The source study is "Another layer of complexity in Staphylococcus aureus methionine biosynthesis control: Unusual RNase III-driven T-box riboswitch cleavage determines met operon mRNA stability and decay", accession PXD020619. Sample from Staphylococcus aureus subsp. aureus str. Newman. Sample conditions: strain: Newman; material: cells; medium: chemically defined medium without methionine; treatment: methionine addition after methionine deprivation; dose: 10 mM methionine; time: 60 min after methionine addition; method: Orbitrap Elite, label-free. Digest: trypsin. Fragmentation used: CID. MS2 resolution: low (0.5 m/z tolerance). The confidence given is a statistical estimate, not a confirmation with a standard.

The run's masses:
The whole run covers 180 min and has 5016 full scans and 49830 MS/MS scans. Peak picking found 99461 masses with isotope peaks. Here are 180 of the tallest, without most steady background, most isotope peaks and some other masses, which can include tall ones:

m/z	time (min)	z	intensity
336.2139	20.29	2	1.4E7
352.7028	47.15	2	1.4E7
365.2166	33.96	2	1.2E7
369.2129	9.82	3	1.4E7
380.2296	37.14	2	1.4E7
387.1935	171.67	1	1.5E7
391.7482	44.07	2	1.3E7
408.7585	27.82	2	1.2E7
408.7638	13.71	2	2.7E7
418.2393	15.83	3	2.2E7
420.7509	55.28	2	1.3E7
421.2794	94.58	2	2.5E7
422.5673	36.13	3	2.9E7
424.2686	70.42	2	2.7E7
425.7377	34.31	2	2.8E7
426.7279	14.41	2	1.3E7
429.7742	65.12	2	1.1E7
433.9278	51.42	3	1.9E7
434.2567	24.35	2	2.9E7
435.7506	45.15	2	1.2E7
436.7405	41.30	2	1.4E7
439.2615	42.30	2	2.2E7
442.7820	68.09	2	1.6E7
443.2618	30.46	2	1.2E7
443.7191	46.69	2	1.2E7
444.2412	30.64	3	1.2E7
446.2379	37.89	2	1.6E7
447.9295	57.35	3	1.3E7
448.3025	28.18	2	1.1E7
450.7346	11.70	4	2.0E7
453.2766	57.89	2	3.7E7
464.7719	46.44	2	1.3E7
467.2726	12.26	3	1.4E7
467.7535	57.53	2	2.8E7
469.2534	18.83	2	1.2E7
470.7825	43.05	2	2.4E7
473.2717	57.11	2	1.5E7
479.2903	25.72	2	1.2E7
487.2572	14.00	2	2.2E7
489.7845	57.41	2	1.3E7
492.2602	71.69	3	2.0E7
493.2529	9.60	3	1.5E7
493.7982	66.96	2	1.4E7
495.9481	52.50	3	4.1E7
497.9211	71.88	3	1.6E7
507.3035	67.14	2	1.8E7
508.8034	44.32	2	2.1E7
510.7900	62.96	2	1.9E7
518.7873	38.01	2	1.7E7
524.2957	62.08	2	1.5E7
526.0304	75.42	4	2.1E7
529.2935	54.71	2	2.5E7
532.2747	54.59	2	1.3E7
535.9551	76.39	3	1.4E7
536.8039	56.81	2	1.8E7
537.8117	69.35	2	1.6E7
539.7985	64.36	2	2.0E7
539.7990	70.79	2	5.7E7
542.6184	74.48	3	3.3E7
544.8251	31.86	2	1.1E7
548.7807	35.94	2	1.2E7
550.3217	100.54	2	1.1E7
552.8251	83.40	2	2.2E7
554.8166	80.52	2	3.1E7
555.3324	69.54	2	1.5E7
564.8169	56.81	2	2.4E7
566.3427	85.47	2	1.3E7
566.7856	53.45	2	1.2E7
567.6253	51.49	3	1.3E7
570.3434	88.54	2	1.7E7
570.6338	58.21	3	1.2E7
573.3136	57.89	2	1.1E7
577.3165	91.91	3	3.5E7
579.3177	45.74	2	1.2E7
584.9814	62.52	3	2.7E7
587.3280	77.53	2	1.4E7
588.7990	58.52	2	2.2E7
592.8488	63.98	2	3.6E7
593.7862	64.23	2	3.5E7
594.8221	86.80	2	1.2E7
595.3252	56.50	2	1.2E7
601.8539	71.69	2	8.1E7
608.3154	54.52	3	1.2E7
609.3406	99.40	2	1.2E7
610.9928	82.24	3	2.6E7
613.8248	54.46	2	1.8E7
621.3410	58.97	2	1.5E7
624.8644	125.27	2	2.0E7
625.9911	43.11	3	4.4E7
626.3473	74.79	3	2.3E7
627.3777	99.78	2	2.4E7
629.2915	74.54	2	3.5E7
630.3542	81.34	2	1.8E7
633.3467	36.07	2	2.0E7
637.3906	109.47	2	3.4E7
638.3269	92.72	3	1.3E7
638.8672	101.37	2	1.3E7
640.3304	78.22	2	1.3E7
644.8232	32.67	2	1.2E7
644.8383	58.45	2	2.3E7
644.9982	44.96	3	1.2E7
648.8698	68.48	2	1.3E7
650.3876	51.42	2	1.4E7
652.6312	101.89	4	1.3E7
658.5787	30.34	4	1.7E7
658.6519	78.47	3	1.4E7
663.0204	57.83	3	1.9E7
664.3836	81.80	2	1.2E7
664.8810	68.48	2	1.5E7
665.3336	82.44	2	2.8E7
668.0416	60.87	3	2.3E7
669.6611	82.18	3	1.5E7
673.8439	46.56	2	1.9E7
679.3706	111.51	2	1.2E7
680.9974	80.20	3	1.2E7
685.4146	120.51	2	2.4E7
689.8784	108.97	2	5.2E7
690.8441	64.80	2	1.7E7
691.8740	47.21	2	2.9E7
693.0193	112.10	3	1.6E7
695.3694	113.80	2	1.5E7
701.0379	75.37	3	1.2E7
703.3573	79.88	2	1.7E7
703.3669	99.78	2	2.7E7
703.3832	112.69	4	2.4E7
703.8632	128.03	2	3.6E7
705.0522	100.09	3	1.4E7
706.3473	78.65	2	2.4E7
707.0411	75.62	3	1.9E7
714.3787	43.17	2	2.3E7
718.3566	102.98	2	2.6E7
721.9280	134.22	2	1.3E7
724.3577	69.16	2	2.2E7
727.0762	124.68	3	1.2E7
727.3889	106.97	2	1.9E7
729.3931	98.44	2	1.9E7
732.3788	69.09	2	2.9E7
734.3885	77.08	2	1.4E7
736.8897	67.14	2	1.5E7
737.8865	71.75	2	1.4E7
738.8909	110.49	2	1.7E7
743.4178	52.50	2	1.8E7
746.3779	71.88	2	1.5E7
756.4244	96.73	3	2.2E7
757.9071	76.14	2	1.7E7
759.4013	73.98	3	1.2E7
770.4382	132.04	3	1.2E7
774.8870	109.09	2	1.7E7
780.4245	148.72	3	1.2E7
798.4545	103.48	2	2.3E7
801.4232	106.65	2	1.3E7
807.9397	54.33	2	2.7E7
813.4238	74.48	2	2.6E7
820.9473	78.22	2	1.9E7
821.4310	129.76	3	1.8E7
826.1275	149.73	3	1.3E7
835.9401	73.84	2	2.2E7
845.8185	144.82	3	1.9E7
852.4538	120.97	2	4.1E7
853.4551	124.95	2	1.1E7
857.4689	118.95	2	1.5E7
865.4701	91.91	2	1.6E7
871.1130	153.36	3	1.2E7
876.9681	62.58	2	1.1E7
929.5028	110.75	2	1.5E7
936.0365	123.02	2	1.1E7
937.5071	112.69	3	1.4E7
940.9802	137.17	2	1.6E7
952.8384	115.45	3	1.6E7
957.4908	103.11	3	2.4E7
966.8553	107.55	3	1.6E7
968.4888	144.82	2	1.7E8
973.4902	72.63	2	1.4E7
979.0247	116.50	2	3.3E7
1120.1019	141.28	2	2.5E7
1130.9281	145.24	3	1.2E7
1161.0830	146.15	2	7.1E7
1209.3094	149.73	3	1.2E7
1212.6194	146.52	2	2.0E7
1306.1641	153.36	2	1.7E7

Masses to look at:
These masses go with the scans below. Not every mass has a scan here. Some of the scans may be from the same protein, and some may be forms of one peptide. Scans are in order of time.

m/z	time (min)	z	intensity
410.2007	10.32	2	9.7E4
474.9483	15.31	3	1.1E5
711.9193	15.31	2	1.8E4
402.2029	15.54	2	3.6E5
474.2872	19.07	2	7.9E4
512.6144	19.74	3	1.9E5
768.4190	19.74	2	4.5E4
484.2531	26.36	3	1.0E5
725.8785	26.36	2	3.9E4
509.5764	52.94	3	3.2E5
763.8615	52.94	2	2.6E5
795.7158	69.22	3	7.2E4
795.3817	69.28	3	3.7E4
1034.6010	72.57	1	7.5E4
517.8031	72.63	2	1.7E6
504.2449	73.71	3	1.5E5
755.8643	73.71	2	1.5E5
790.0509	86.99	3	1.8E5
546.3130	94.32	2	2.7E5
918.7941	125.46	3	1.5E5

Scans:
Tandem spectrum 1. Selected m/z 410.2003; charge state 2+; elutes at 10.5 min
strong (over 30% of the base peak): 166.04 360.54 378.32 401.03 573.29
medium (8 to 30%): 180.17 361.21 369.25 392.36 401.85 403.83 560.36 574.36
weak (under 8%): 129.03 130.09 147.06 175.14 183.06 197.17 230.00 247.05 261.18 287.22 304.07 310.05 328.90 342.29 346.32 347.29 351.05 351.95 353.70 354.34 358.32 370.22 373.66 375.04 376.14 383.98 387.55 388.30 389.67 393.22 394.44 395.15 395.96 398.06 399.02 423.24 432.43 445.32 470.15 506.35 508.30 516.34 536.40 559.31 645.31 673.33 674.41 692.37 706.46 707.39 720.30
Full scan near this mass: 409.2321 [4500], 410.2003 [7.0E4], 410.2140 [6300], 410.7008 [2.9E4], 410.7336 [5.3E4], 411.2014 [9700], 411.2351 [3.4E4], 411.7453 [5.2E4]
Sequence: VM(ox)GFGHR 0.99
From: Citrate synthase (citZ, A0A0H3K8Z0)
Assigned peaks:
| m/z | ion |
|---|---|
| 175.14 | y1 |
| 247.05 | b2 |
| 304.07 | b3 |
| 360.54 | y6 2+ |
| 369.25 | y3 |
| 370.22 | y3 M+1 |
| 401.03 | parent-H2O 2+ |
| 508.30 | b5 |
| 516.34 | y4 |
| 573.29 | y5 |
| 574.36 | y5 M+1 |
| 645.31 | b6 |
| 720.30 | y6 |

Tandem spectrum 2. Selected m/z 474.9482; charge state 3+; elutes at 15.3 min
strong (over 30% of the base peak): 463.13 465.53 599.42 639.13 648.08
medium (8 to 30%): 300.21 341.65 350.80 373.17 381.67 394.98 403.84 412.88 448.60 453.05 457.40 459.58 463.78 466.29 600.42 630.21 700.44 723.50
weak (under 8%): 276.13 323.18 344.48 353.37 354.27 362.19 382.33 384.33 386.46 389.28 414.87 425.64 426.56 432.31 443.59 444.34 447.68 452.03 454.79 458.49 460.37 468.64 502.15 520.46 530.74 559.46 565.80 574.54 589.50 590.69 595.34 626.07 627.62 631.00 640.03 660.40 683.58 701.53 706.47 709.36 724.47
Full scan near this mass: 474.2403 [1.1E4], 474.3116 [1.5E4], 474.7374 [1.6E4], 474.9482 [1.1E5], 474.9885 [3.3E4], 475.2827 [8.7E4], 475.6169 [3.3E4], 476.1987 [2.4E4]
Sequence: KPGTPNKTPLLEK 0.99
From: Ribosomal RNA small subunit methyltransferase G (rsmG, A6QKK0)
Assigned peaks:
| m/z | ion |
|---|---|
| 276.13 | y2 |
| 300.21 | y5 2+ |
| 350.80 | y6 2+ |
| 384.33 | b4 |
| 389.28 | y3 |
| 403.84 | b8-H2O 2+ |
| 412.88 | b8 2+ |
| 595.34 | b6 |
| 599.42 | y5 |
| 600.42 | y5 M+1 |
| 639.13 | b12 2+ |
| 648.08 | y12 2+ |
| 700.44 | y6 |
| 701.53 | y6 M+1 |
| 723.50 | b7 |
| 724.47 | b7 M+1 |

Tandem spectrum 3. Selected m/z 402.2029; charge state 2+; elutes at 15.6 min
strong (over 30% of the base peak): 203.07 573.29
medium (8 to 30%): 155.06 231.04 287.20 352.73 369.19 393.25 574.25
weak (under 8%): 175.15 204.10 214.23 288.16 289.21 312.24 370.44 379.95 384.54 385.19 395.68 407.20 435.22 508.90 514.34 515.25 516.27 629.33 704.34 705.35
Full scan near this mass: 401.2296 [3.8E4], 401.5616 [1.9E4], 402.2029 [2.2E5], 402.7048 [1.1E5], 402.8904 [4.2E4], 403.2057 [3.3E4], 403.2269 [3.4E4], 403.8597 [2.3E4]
Against scan 1, the neutral mass is about 15.99 Da lighter. The peaks in common include that scan's y1, y3, y4 and y5. Shifted by that mass, divided by the ion's charge: that scan's b2 to 231.04, b3 to 288.16, b6 to 629.33, y6 to 704.34, y6 2+ to 352.73.
Sequence: VMGFGHR 0.99
From: Citrate synthase (citZ, A0A0H3K8Z0)
Assigned peaks:
| m/z | ion |
|---|---|
| 175.15 | y1 |
| 203.07 | a2 |
| 231.04 | b2 |
| 287.20 | y5 2+ |
| 288.16 | b3 |
| 312.24 | y2 |
| 352.73 | y6 2+ |
| 369.19 | y3 |
| 393.25 | parent-H2O 2+ |
| 407.20 | a4 |
| 435.22 | b4 |
| 516.27 | y4 |
| 573.29 | y5 |
| 574.25 | y5 M+1 |
| 629.33 | b6 |
| 704.34 | y6 |
| 705.35 | y6 M+1 |

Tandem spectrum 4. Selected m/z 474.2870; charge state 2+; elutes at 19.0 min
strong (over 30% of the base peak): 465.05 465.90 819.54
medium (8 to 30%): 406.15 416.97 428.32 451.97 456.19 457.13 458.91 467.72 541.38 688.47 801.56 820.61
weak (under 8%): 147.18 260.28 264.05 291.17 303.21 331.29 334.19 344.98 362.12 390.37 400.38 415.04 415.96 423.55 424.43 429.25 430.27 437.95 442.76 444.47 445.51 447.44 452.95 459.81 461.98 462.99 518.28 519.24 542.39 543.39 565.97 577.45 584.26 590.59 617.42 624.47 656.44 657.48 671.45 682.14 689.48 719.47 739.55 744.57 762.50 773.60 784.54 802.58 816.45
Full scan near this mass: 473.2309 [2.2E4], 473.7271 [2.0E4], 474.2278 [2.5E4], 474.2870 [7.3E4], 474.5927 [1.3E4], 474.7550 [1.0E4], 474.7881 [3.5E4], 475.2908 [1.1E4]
Sequence: KGGQFVALK 0.99
From: Ribosomal RNA small subunit methyltransferase G (rsmG, A6QKK0)
Assigned peaks:
| m/z | ion |
|---|---|
| 147.18 | y1 |
| 260.28 | y2 |
| 331.29 | y3 |
| 465.05 | parent-H2O 2+ |
| 518.28 | b5 |
| 577.45 | y5 |
| 617.42 | b6 |
| 671.45 | b7-NH3 |
| 688.47 | b7 |
| 689.48 | b7 M+1 |
| 762.50 | y7 |
| 784.54 | b8-NH3 |
| 801.56 | b8 |
| 819.54 | y8 |
| 820.61 | y8 M+1 |

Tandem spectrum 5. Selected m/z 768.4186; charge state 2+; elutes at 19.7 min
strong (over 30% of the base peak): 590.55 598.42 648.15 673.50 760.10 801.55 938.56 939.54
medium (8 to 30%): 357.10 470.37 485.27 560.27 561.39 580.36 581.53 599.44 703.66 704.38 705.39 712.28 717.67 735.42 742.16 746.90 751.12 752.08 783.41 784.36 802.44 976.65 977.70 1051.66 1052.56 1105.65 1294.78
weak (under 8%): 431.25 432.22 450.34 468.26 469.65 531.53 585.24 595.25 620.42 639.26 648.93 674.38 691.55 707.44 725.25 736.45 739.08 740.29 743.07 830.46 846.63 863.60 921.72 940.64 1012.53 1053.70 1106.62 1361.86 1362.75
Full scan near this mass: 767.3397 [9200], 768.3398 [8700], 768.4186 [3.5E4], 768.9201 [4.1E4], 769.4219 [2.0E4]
Sequence: IQDKIHQIEQQR 0.99
From: Bifunctional protein PyrR (pyrR, A6QG99)
Assigned peaks:
| m/z | ion |
|---|---|
| 357.10 | b3 |
| 431.25 | y3 |
| 468.26 | b4-NH3 |
| 485.27 | b4 |
| 560.27 | y4 |
| 580.36 | b5-H2O |
| 581.53 | b5-H2O M+1 |
| 590.55 | y9 2+ |
| 598.42 | b5 |
| 599.44 | b5 M+1 |
| 648.15 | y10 2+ |
| 673.50 | y5 |
| 674.38 | y5 M+1 |
| 707.44 | a6 |
| 712.28 | y11 2+ |
| 735.42 | b6 |
| 736.45 | b6 M+1 |
| 783.41 | y6-H2O |
| 801.55 | y6 |
| 802.44 | y6 M+1 |
| 846.63 | b7-NH3 |
| 863.60 | b7 |
| 938.56 | y7 |
| 939.54 | y7 M+1 |
| 976.65 | b8 |
| 977.70 | b8 M+1 |
| 1051.66 | y8 |
| 1052.56 | y8 M+1 |
| 1105.65 | b9 |
| 1106.62 | b9 M+1 |
| 1294.78 | y10 |
| 1361.86 | b11 |
| 1362.75 | b11 M+1 |

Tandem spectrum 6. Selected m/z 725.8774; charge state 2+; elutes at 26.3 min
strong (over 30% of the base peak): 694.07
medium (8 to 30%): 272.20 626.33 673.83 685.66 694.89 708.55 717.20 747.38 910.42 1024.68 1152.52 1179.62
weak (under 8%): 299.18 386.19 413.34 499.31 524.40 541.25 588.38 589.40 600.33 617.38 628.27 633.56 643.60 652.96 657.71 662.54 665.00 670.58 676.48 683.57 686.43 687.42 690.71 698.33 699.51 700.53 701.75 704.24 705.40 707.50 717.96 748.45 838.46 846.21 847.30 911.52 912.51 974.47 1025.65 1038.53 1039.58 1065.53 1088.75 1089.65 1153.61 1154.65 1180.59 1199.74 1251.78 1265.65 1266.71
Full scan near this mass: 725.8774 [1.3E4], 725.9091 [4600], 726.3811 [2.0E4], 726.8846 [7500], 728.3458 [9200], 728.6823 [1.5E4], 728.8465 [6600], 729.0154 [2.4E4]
Sequence: GKLNQYM(ox)TLNPR 0.99
From: Citrate synthase (citZ, A0A0H3K8Z0)
Assigned peaks:
| m/z | ion |
|---|---|
| 272.20 | y2 |
| 299.18 | b3 |
| 386.19 | y3 |
| 413.34 | b4 |
| 499.31 | y4 |
| 541.25 | b5 |
| 600.33 | y5 |
| 687.42 | b6-NH3 |
| 717.20 | parent-H2O 2+ |
| 747.38 | y6 |
| 748.45 | y6 M+1 |
| 910.42 | y7 |
| 911.52 | y7 M+1 |
| 1038.53 | y8 |
| 1039.58 | y8 M+1 |
| 1065.53 | b9 |
| 1152.52 | y9 |
| 1153.61 | y9 M+1 |
| 1179.62 | b10 |
| 1180.59 | b10 M+1 |
| 1265.65 | y10 |
| 1266.71 | y10 M+1 |

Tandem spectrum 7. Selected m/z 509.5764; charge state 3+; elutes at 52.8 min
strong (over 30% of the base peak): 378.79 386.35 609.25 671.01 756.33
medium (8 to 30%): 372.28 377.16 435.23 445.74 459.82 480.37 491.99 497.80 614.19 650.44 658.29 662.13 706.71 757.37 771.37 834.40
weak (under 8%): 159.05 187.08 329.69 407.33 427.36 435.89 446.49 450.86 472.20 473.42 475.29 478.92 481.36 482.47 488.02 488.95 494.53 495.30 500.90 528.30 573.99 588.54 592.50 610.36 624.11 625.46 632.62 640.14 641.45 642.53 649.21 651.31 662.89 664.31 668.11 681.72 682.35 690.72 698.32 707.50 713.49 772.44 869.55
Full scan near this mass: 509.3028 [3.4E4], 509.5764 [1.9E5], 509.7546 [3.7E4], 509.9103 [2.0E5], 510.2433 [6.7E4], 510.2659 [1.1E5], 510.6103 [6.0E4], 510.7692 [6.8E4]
Sequence: DAGREELFEM(ox)SVK 0.99
From: Citrate synthase (citZ, A0A0H3K8Z0)
Assigned peaks:
| m/z | ion |
|---|---|
| 159.05 | a2 |
| 187.08 | b2 |
| 329.69 | b6 2+ |
| 372.28 | a4 |
| 377.16 | b7-H2O 2+ |
| 378.79 | y6 2+ |
| 386.35 | b7 2+ |
| 435.23 | y7 2+ |
| 459.82 | b8 2+ |
| 480.37 | y4 |
| 481.36 | y4 M+1 |
| 609.25 | y5 |
| 610.36 | y5 M+1 |
| 658.29 | b6 |
| 671.01 | y11 2+ |
| 706.71 | y12 2+ |
| 756.33 | y6 |
| 757.37 | y6 M+1 |
| 771.37 | b7 |
| 772.44 | b7 M+1 |
| 869.55 | y7 |

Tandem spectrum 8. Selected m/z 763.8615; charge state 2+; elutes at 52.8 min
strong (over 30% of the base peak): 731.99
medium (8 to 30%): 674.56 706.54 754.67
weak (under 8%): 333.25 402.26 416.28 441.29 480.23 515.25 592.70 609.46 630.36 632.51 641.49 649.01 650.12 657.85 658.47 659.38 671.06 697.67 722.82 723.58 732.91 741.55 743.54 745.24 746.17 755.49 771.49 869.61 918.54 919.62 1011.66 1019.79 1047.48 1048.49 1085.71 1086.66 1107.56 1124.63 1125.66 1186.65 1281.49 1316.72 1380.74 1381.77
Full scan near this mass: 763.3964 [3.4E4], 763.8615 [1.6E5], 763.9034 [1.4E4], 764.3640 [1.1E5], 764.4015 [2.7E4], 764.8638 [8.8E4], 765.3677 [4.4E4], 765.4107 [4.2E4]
Sequence: DAGREELFEM(ox)SVK 0.99
From: Citrate synthase (citZ, A0A0H3K8Z0)
Assigned peaks:
| m/z | ion |
|---|---|
| 658.47 | b6 |
| 659.38 | b6 M+1 |
| 706.54 | y12 2+ |
| 918.54 | b8 |
| 919.62 | b8 M+1 |
| 1047.48 | b9 |
| 1048.49 | b9 M+1 |
| 1380.74 | b12 |
| 1381.77 | b12 M+1 |

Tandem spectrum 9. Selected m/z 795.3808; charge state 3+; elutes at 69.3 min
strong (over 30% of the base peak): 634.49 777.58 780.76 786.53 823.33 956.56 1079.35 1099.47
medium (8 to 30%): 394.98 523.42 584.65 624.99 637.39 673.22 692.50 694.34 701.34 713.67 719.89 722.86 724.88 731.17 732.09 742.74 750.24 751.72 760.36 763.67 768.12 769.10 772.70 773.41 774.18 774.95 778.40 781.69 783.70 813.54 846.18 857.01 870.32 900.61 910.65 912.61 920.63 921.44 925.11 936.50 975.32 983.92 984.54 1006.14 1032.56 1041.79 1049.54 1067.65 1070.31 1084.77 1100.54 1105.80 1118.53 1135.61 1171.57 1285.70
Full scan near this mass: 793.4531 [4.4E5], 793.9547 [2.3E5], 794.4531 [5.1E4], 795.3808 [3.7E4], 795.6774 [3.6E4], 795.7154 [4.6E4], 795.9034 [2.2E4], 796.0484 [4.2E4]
Sequence: NIPTSKEETVSVYLEEM(ox)DQR 0.99
From: Bifunctional protein PyrR (pyrR, A6QG99)
Assigned peaks:
| m/z | ion |
|---|---|
| 634.49 | b12-H2O 2+ or y10-H2O 2+ |
| 694.34 | y5 |
| 724.88 | b13 2+ |
| 823.33 | y6 |
| 846.18 | b15 2+ |
| 910.65 | b16 2+ |
| 936.50 | y7 or y15 2+ |
| 983.92 | b17 2+ |
| 1041.79 | b18 2+ |
| 1079.35 | y18 2+ |
| 1099.47 | y8 |
| 1100.54 | y8 M+1 |
| 1105.80 | b19 2+ |
| 1135.61 | y19 2+ |
| 1285.70 | b12 |

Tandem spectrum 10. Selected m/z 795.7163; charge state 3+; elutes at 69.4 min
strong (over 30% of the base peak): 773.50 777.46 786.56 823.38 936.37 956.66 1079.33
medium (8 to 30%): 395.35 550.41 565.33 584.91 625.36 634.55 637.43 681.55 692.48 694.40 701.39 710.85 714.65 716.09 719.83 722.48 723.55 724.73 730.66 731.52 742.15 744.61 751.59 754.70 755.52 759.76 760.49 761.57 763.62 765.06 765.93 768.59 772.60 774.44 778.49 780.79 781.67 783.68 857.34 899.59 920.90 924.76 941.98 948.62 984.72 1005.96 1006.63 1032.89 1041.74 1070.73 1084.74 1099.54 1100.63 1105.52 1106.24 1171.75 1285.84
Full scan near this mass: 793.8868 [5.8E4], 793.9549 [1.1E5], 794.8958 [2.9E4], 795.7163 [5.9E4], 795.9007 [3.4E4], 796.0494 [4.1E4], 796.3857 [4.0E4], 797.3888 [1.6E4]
Sequence: NIPTSKEETVSVYLEEM(ox)DQR selected as M+1 0.99
From: Bifunctional protein PyrR (pyrR, A6QG99)
Assigned peaks:
| m/z | ion |
|---|---|
| 550.41 | b10 2+ or y8 2+ |
| 565.33 | y4 |
| 634.55 | b12-H2O 2+ or y10-H2O 2+ |
| 694.40 | y5 |
| 716.09 | b13-H2O 2+ |
| 772.60 | b14-H2O 2+ |
| 823.38 | y6 |
| 899.59 | b8 |
| 936.37 | y7 |
| 1041.74 | b18 2+ |
| 1079.33 | y18 2+ |
| 1099.54 | y8 or b10 |
| 1105.52 | b19 2+ |
| 1285.84 | b12 or y10 |

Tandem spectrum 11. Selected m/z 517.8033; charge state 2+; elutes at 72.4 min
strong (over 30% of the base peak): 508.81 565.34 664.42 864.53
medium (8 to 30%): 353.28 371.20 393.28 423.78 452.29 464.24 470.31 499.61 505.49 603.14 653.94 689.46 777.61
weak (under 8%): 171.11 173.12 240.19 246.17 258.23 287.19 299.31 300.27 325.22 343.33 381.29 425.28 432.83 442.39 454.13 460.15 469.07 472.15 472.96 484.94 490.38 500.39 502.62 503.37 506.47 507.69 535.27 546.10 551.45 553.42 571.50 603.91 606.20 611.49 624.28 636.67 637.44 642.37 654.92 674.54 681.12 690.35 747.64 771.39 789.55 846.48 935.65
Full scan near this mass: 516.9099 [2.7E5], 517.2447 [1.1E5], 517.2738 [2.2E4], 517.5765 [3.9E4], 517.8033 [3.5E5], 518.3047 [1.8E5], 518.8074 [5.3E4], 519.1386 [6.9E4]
Sequence: VASLVTAFAR 0.99
From: Citrate synthase (citZ, A0A0H3K8Z0)
Assigned peaks:
| m/z | ion |
|---|---|
| 171.11 | b2 |
| 240.19 | b3-H2O |
| 246.17 | y2 |
| 258.23 | b3 |
| 343.33 | a4 |
| 353.28 | b4-H2O |
| 371.20 | b4 |
| 393.28 | y3 |
| 423.78 | y8-H2O 2+ |
| 432.83 | y8 2+ |
| 452.29 | b5-H2O |
| 464.24 | y4 |
| 470.31 | b5 |
| 508.81 | parent-H2O 2+ |
| 553.42 | b6-H2O |
| 565.34 | y5 |
| 571.50 | b6 |
| 642.37 | b7 |
| 664.42 | y6 |
| 777.61 | y7 |
| 789.55 | b8 |
| 864.53 | y8 |
| 935.65 | y9 |

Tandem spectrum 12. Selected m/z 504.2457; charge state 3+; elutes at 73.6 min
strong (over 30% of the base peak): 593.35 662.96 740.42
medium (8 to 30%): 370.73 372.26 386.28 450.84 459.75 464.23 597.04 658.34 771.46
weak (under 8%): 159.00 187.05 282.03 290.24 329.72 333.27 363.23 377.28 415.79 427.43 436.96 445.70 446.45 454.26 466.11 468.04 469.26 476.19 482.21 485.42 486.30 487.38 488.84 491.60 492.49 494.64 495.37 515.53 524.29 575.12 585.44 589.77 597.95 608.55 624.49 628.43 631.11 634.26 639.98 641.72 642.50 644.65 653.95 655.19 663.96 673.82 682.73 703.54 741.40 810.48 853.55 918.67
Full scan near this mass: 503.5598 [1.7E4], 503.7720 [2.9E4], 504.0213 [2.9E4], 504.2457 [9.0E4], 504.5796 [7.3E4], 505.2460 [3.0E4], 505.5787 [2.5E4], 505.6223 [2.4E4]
Compared with scan 7, this peptide measures about 15.99 Da lighter. The peaks in common include scan 7's b2, b6, b6 2+, b7, b7 2+ and b8 2+. Moved by the same mass, divided by the ion's charge: scan 7's y4 to 464.23, y5 to 593.35, y6 to 740.42, y6 2+ to 370.73, y7 to 853.55.
Sequence: DAGREELFEMSVK 0.99
From: Citrate synthase (citZ, A0A0H3K8Z0)
Assigned peaks:
| m/z | ion |
|---|---|
| 187.05 | b2 |
| 329.72 | b6 2+ |
| 333.27 | y3 |
| 370.73 | y6 2+ |
| 372.26 | a4 |
| 386.28 | b7 2+ |
| 427.43 | y7 2+ |
| 450.84 | b8-H2O 2+ |
| 459.75 | b8 2+ |
| 464.23 | y4 |
| 524.29 | b9 2+ |
| 589.77 | b10 2+ |
| 593.35 | y5 |
| 658.34 | b6 |
| 662.96 | y11 2+ |
| 740.42 | y6 |
| 741.40 | y6 M+1 |
| 771.46 | b7 |
| 853.55 | y7 |

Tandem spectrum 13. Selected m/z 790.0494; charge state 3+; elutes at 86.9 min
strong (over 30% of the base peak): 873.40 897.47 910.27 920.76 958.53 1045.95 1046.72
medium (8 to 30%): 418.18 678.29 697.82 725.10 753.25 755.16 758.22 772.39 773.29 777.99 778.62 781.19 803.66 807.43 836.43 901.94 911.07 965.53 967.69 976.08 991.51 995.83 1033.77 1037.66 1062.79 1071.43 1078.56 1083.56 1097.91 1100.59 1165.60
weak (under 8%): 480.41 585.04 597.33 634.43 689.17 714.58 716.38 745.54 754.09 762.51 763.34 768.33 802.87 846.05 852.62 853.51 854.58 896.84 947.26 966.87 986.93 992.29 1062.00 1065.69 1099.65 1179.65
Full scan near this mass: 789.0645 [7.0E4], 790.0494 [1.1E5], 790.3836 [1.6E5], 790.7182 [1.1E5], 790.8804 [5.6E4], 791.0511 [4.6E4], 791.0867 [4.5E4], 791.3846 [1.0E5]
Against scan 9, this peptide measures about 15.99 Da lighter. Shared peaks include that scan's b13 2+, b15 2+ and b16 2+. Shifted by that mass, divided by the ion's charge: scan 9's b17 2+ to 976.08, b18 2+ to 1033.77, b19 2+ to 1097.91, y5 to 678.29, y6 to 807.43.
Sequence: NIPTSKEETVSVYLEEMDQR 0.99
From: Bifunctional protein PyrR (pyrR, A6QG99)
Assigned peaks:
| m/z | ion |
|---|---|
| 418.18 | y3 |
| 678.29 | y5 |
| 725.10 | b13 2+ |
| 807.43 | y6 |
| 846.05 | b15 2+ |
| 910.27 | b16 2+ |
| 920.76 | y7 |
| 976.08 | b17 2+ |
| 1033.77 | b18 2+ |
| 1071.43 | y18 2+ |
| 1083.56 | y8 |
| 1097.91 | b19 2+ |
| 1099.65 | b10 |
| 1165.60 | y9-NH3 |

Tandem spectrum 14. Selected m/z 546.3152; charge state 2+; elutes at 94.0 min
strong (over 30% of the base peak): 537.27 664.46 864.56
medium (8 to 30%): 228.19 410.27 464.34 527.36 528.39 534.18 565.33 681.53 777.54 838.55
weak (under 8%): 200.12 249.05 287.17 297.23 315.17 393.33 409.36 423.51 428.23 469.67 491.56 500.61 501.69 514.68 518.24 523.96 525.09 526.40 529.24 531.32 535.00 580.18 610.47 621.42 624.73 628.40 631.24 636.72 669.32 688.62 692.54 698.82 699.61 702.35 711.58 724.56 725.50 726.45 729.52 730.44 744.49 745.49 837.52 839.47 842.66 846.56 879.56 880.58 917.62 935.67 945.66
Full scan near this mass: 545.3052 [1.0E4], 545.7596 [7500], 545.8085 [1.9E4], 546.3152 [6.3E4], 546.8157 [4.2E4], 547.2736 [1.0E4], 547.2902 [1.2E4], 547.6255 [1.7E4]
Relative to scan 11, this peptide measures about 57.02 Da heavier. Shared peaks include that scan's y3, y4, y5, y6, y7, y8 and y9. Shifted by that mass: scan 11's b2 to 228.19, b3 to 315.17, b4 to 428.23, b5 to 527.36, b6 to 628.40.
Sequence: (cam)-VASLVTAFAR 0.85
From: Citrate synthase (citZ, A0A0H3K8Z0)
Assigned peaks:
| m/z | ion |
|---|---|
| 200.12 | a2 |
| 228.19 | b2 |
| 287.17 | a3 |
| 297.23 | b3-H2O |
| 315.17 | b3 |
| 393.33 | y3 |
| 410.27 | b4-H2O |
| 428.23 | b4 |
| 464.34 | y4 |
| 527.36 | b5 |
| 537.27 | parent-H2O 2+ |
| 565.33 | y5 |
| 610.47 | b6-H2O |
| 628.40 | b6 |
| 664.46 | y6 |
| 681.53 | b7-H2O |
| 777.54 | y7 |
| 864.56 | y8 |
| 935.67 | y9 |

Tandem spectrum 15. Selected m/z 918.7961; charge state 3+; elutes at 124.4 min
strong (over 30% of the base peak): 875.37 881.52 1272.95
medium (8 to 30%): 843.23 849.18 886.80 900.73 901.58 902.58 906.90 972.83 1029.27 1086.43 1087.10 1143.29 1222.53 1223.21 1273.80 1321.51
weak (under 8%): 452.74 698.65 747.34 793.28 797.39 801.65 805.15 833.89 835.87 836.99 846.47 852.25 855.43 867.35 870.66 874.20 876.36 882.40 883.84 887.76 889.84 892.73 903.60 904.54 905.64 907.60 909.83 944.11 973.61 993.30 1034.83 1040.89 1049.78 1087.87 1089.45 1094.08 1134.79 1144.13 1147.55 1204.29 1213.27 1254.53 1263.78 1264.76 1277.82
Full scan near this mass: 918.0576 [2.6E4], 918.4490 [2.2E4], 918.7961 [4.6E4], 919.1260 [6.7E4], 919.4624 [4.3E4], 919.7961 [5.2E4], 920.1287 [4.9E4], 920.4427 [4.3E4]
Sequence: IPTGTIDITYFRDDIEHMSSLTTK 0.90
From: Bifunctional protein PyrR (pyrR, A6QG99)
Assigned peaks:
| m/z | ion |
|---|---|
| 747.34 | b13 2+ |
| 849.18 | y22 3+ |
| 875.37 | y23-H2O 3+ |
| 881.52 | y23 3+ |
| 972.83 | y16 2+ |
| 1029.27 | y17 2+ |
| 1086.43 | y18 2+ |
| 1143.29 | y19 2+ |
| 1222.53 | b11 or y21 2+ |
| 1272.95 | y22 2+ |
| 1321.51 | y23 2+ |

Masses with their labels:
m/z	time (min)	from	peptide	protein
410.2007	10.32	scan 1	VM(ox)GFGHR	citZ
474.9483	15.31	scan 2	KPGTPNKTPLLEK	rsmG
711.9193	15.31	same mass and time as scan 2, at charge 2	KPGTPNKTPLLEK	rsmG
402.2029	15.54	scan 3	VMGFGHR	citZ
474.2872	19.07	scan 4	KGGQFVALK	rsmG
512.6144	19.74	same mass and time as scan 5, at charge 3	IQDKIHQIEQQR	pyrR
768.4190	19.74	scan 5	IQDKIHQIEQQR	pyrR
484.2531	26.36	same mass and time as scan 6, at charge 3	GKLNQYM(ox)TLNPR	citZ
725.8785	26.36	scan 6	GKLNQYM(ox)TLNPR	citZ
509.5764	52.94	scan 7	DAGREELFEM(ox)SVK	citZ
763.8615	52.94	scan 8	DAGREELFEM(ox)SVK	citZ
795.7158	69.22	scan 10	NIPTSKEETVSVYLEEM(ox)DQR selected as M+1	pyrR
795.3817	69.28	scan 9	NIPTSKEETVSVYLEEM(ox)DQR	pyrR
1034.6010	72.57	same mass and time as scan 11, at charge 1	VASLVTAFAR	citZ
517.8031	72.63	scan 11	VASLVTAFAR	citZ
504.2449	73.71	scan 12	DAGREELFEMSVK	citZ
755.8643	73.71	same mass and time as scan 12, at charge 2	DAGREELFEMSVK	citZ
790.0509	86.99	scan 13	NIPTSKEETVSVYLEEMDQR	pyrR
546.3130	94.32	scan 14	(cam)-VASLVTAFAR	citZ
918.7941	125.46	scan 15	IPTGTIDITYFRDDIEHMSSLTTK	pyrR

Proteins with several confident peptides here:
- Scans 1, 3, 6, 7, 8, 11, 12 and 14: 4 peptides of Citrate synthase (citZ, A0A0H3K8Z0). These scans cover residues 65-76, 128-137, 253-259 and 281-293 of its 373 residues.
- Scans 2 and 4: 2 peptides of Ribosomal RNA small subunit methyltransferase G (rsmG, A6QKK0). These scans cover residues 164-172 and 227-239 of its 239 residues.
- Scans 5, 9, 10, 13 and 15: 3 peptides of Bifunctional protein PyrR (pyrR, A6QG99). These scans cover residues 49-84 and 150-169 of its 175 residues.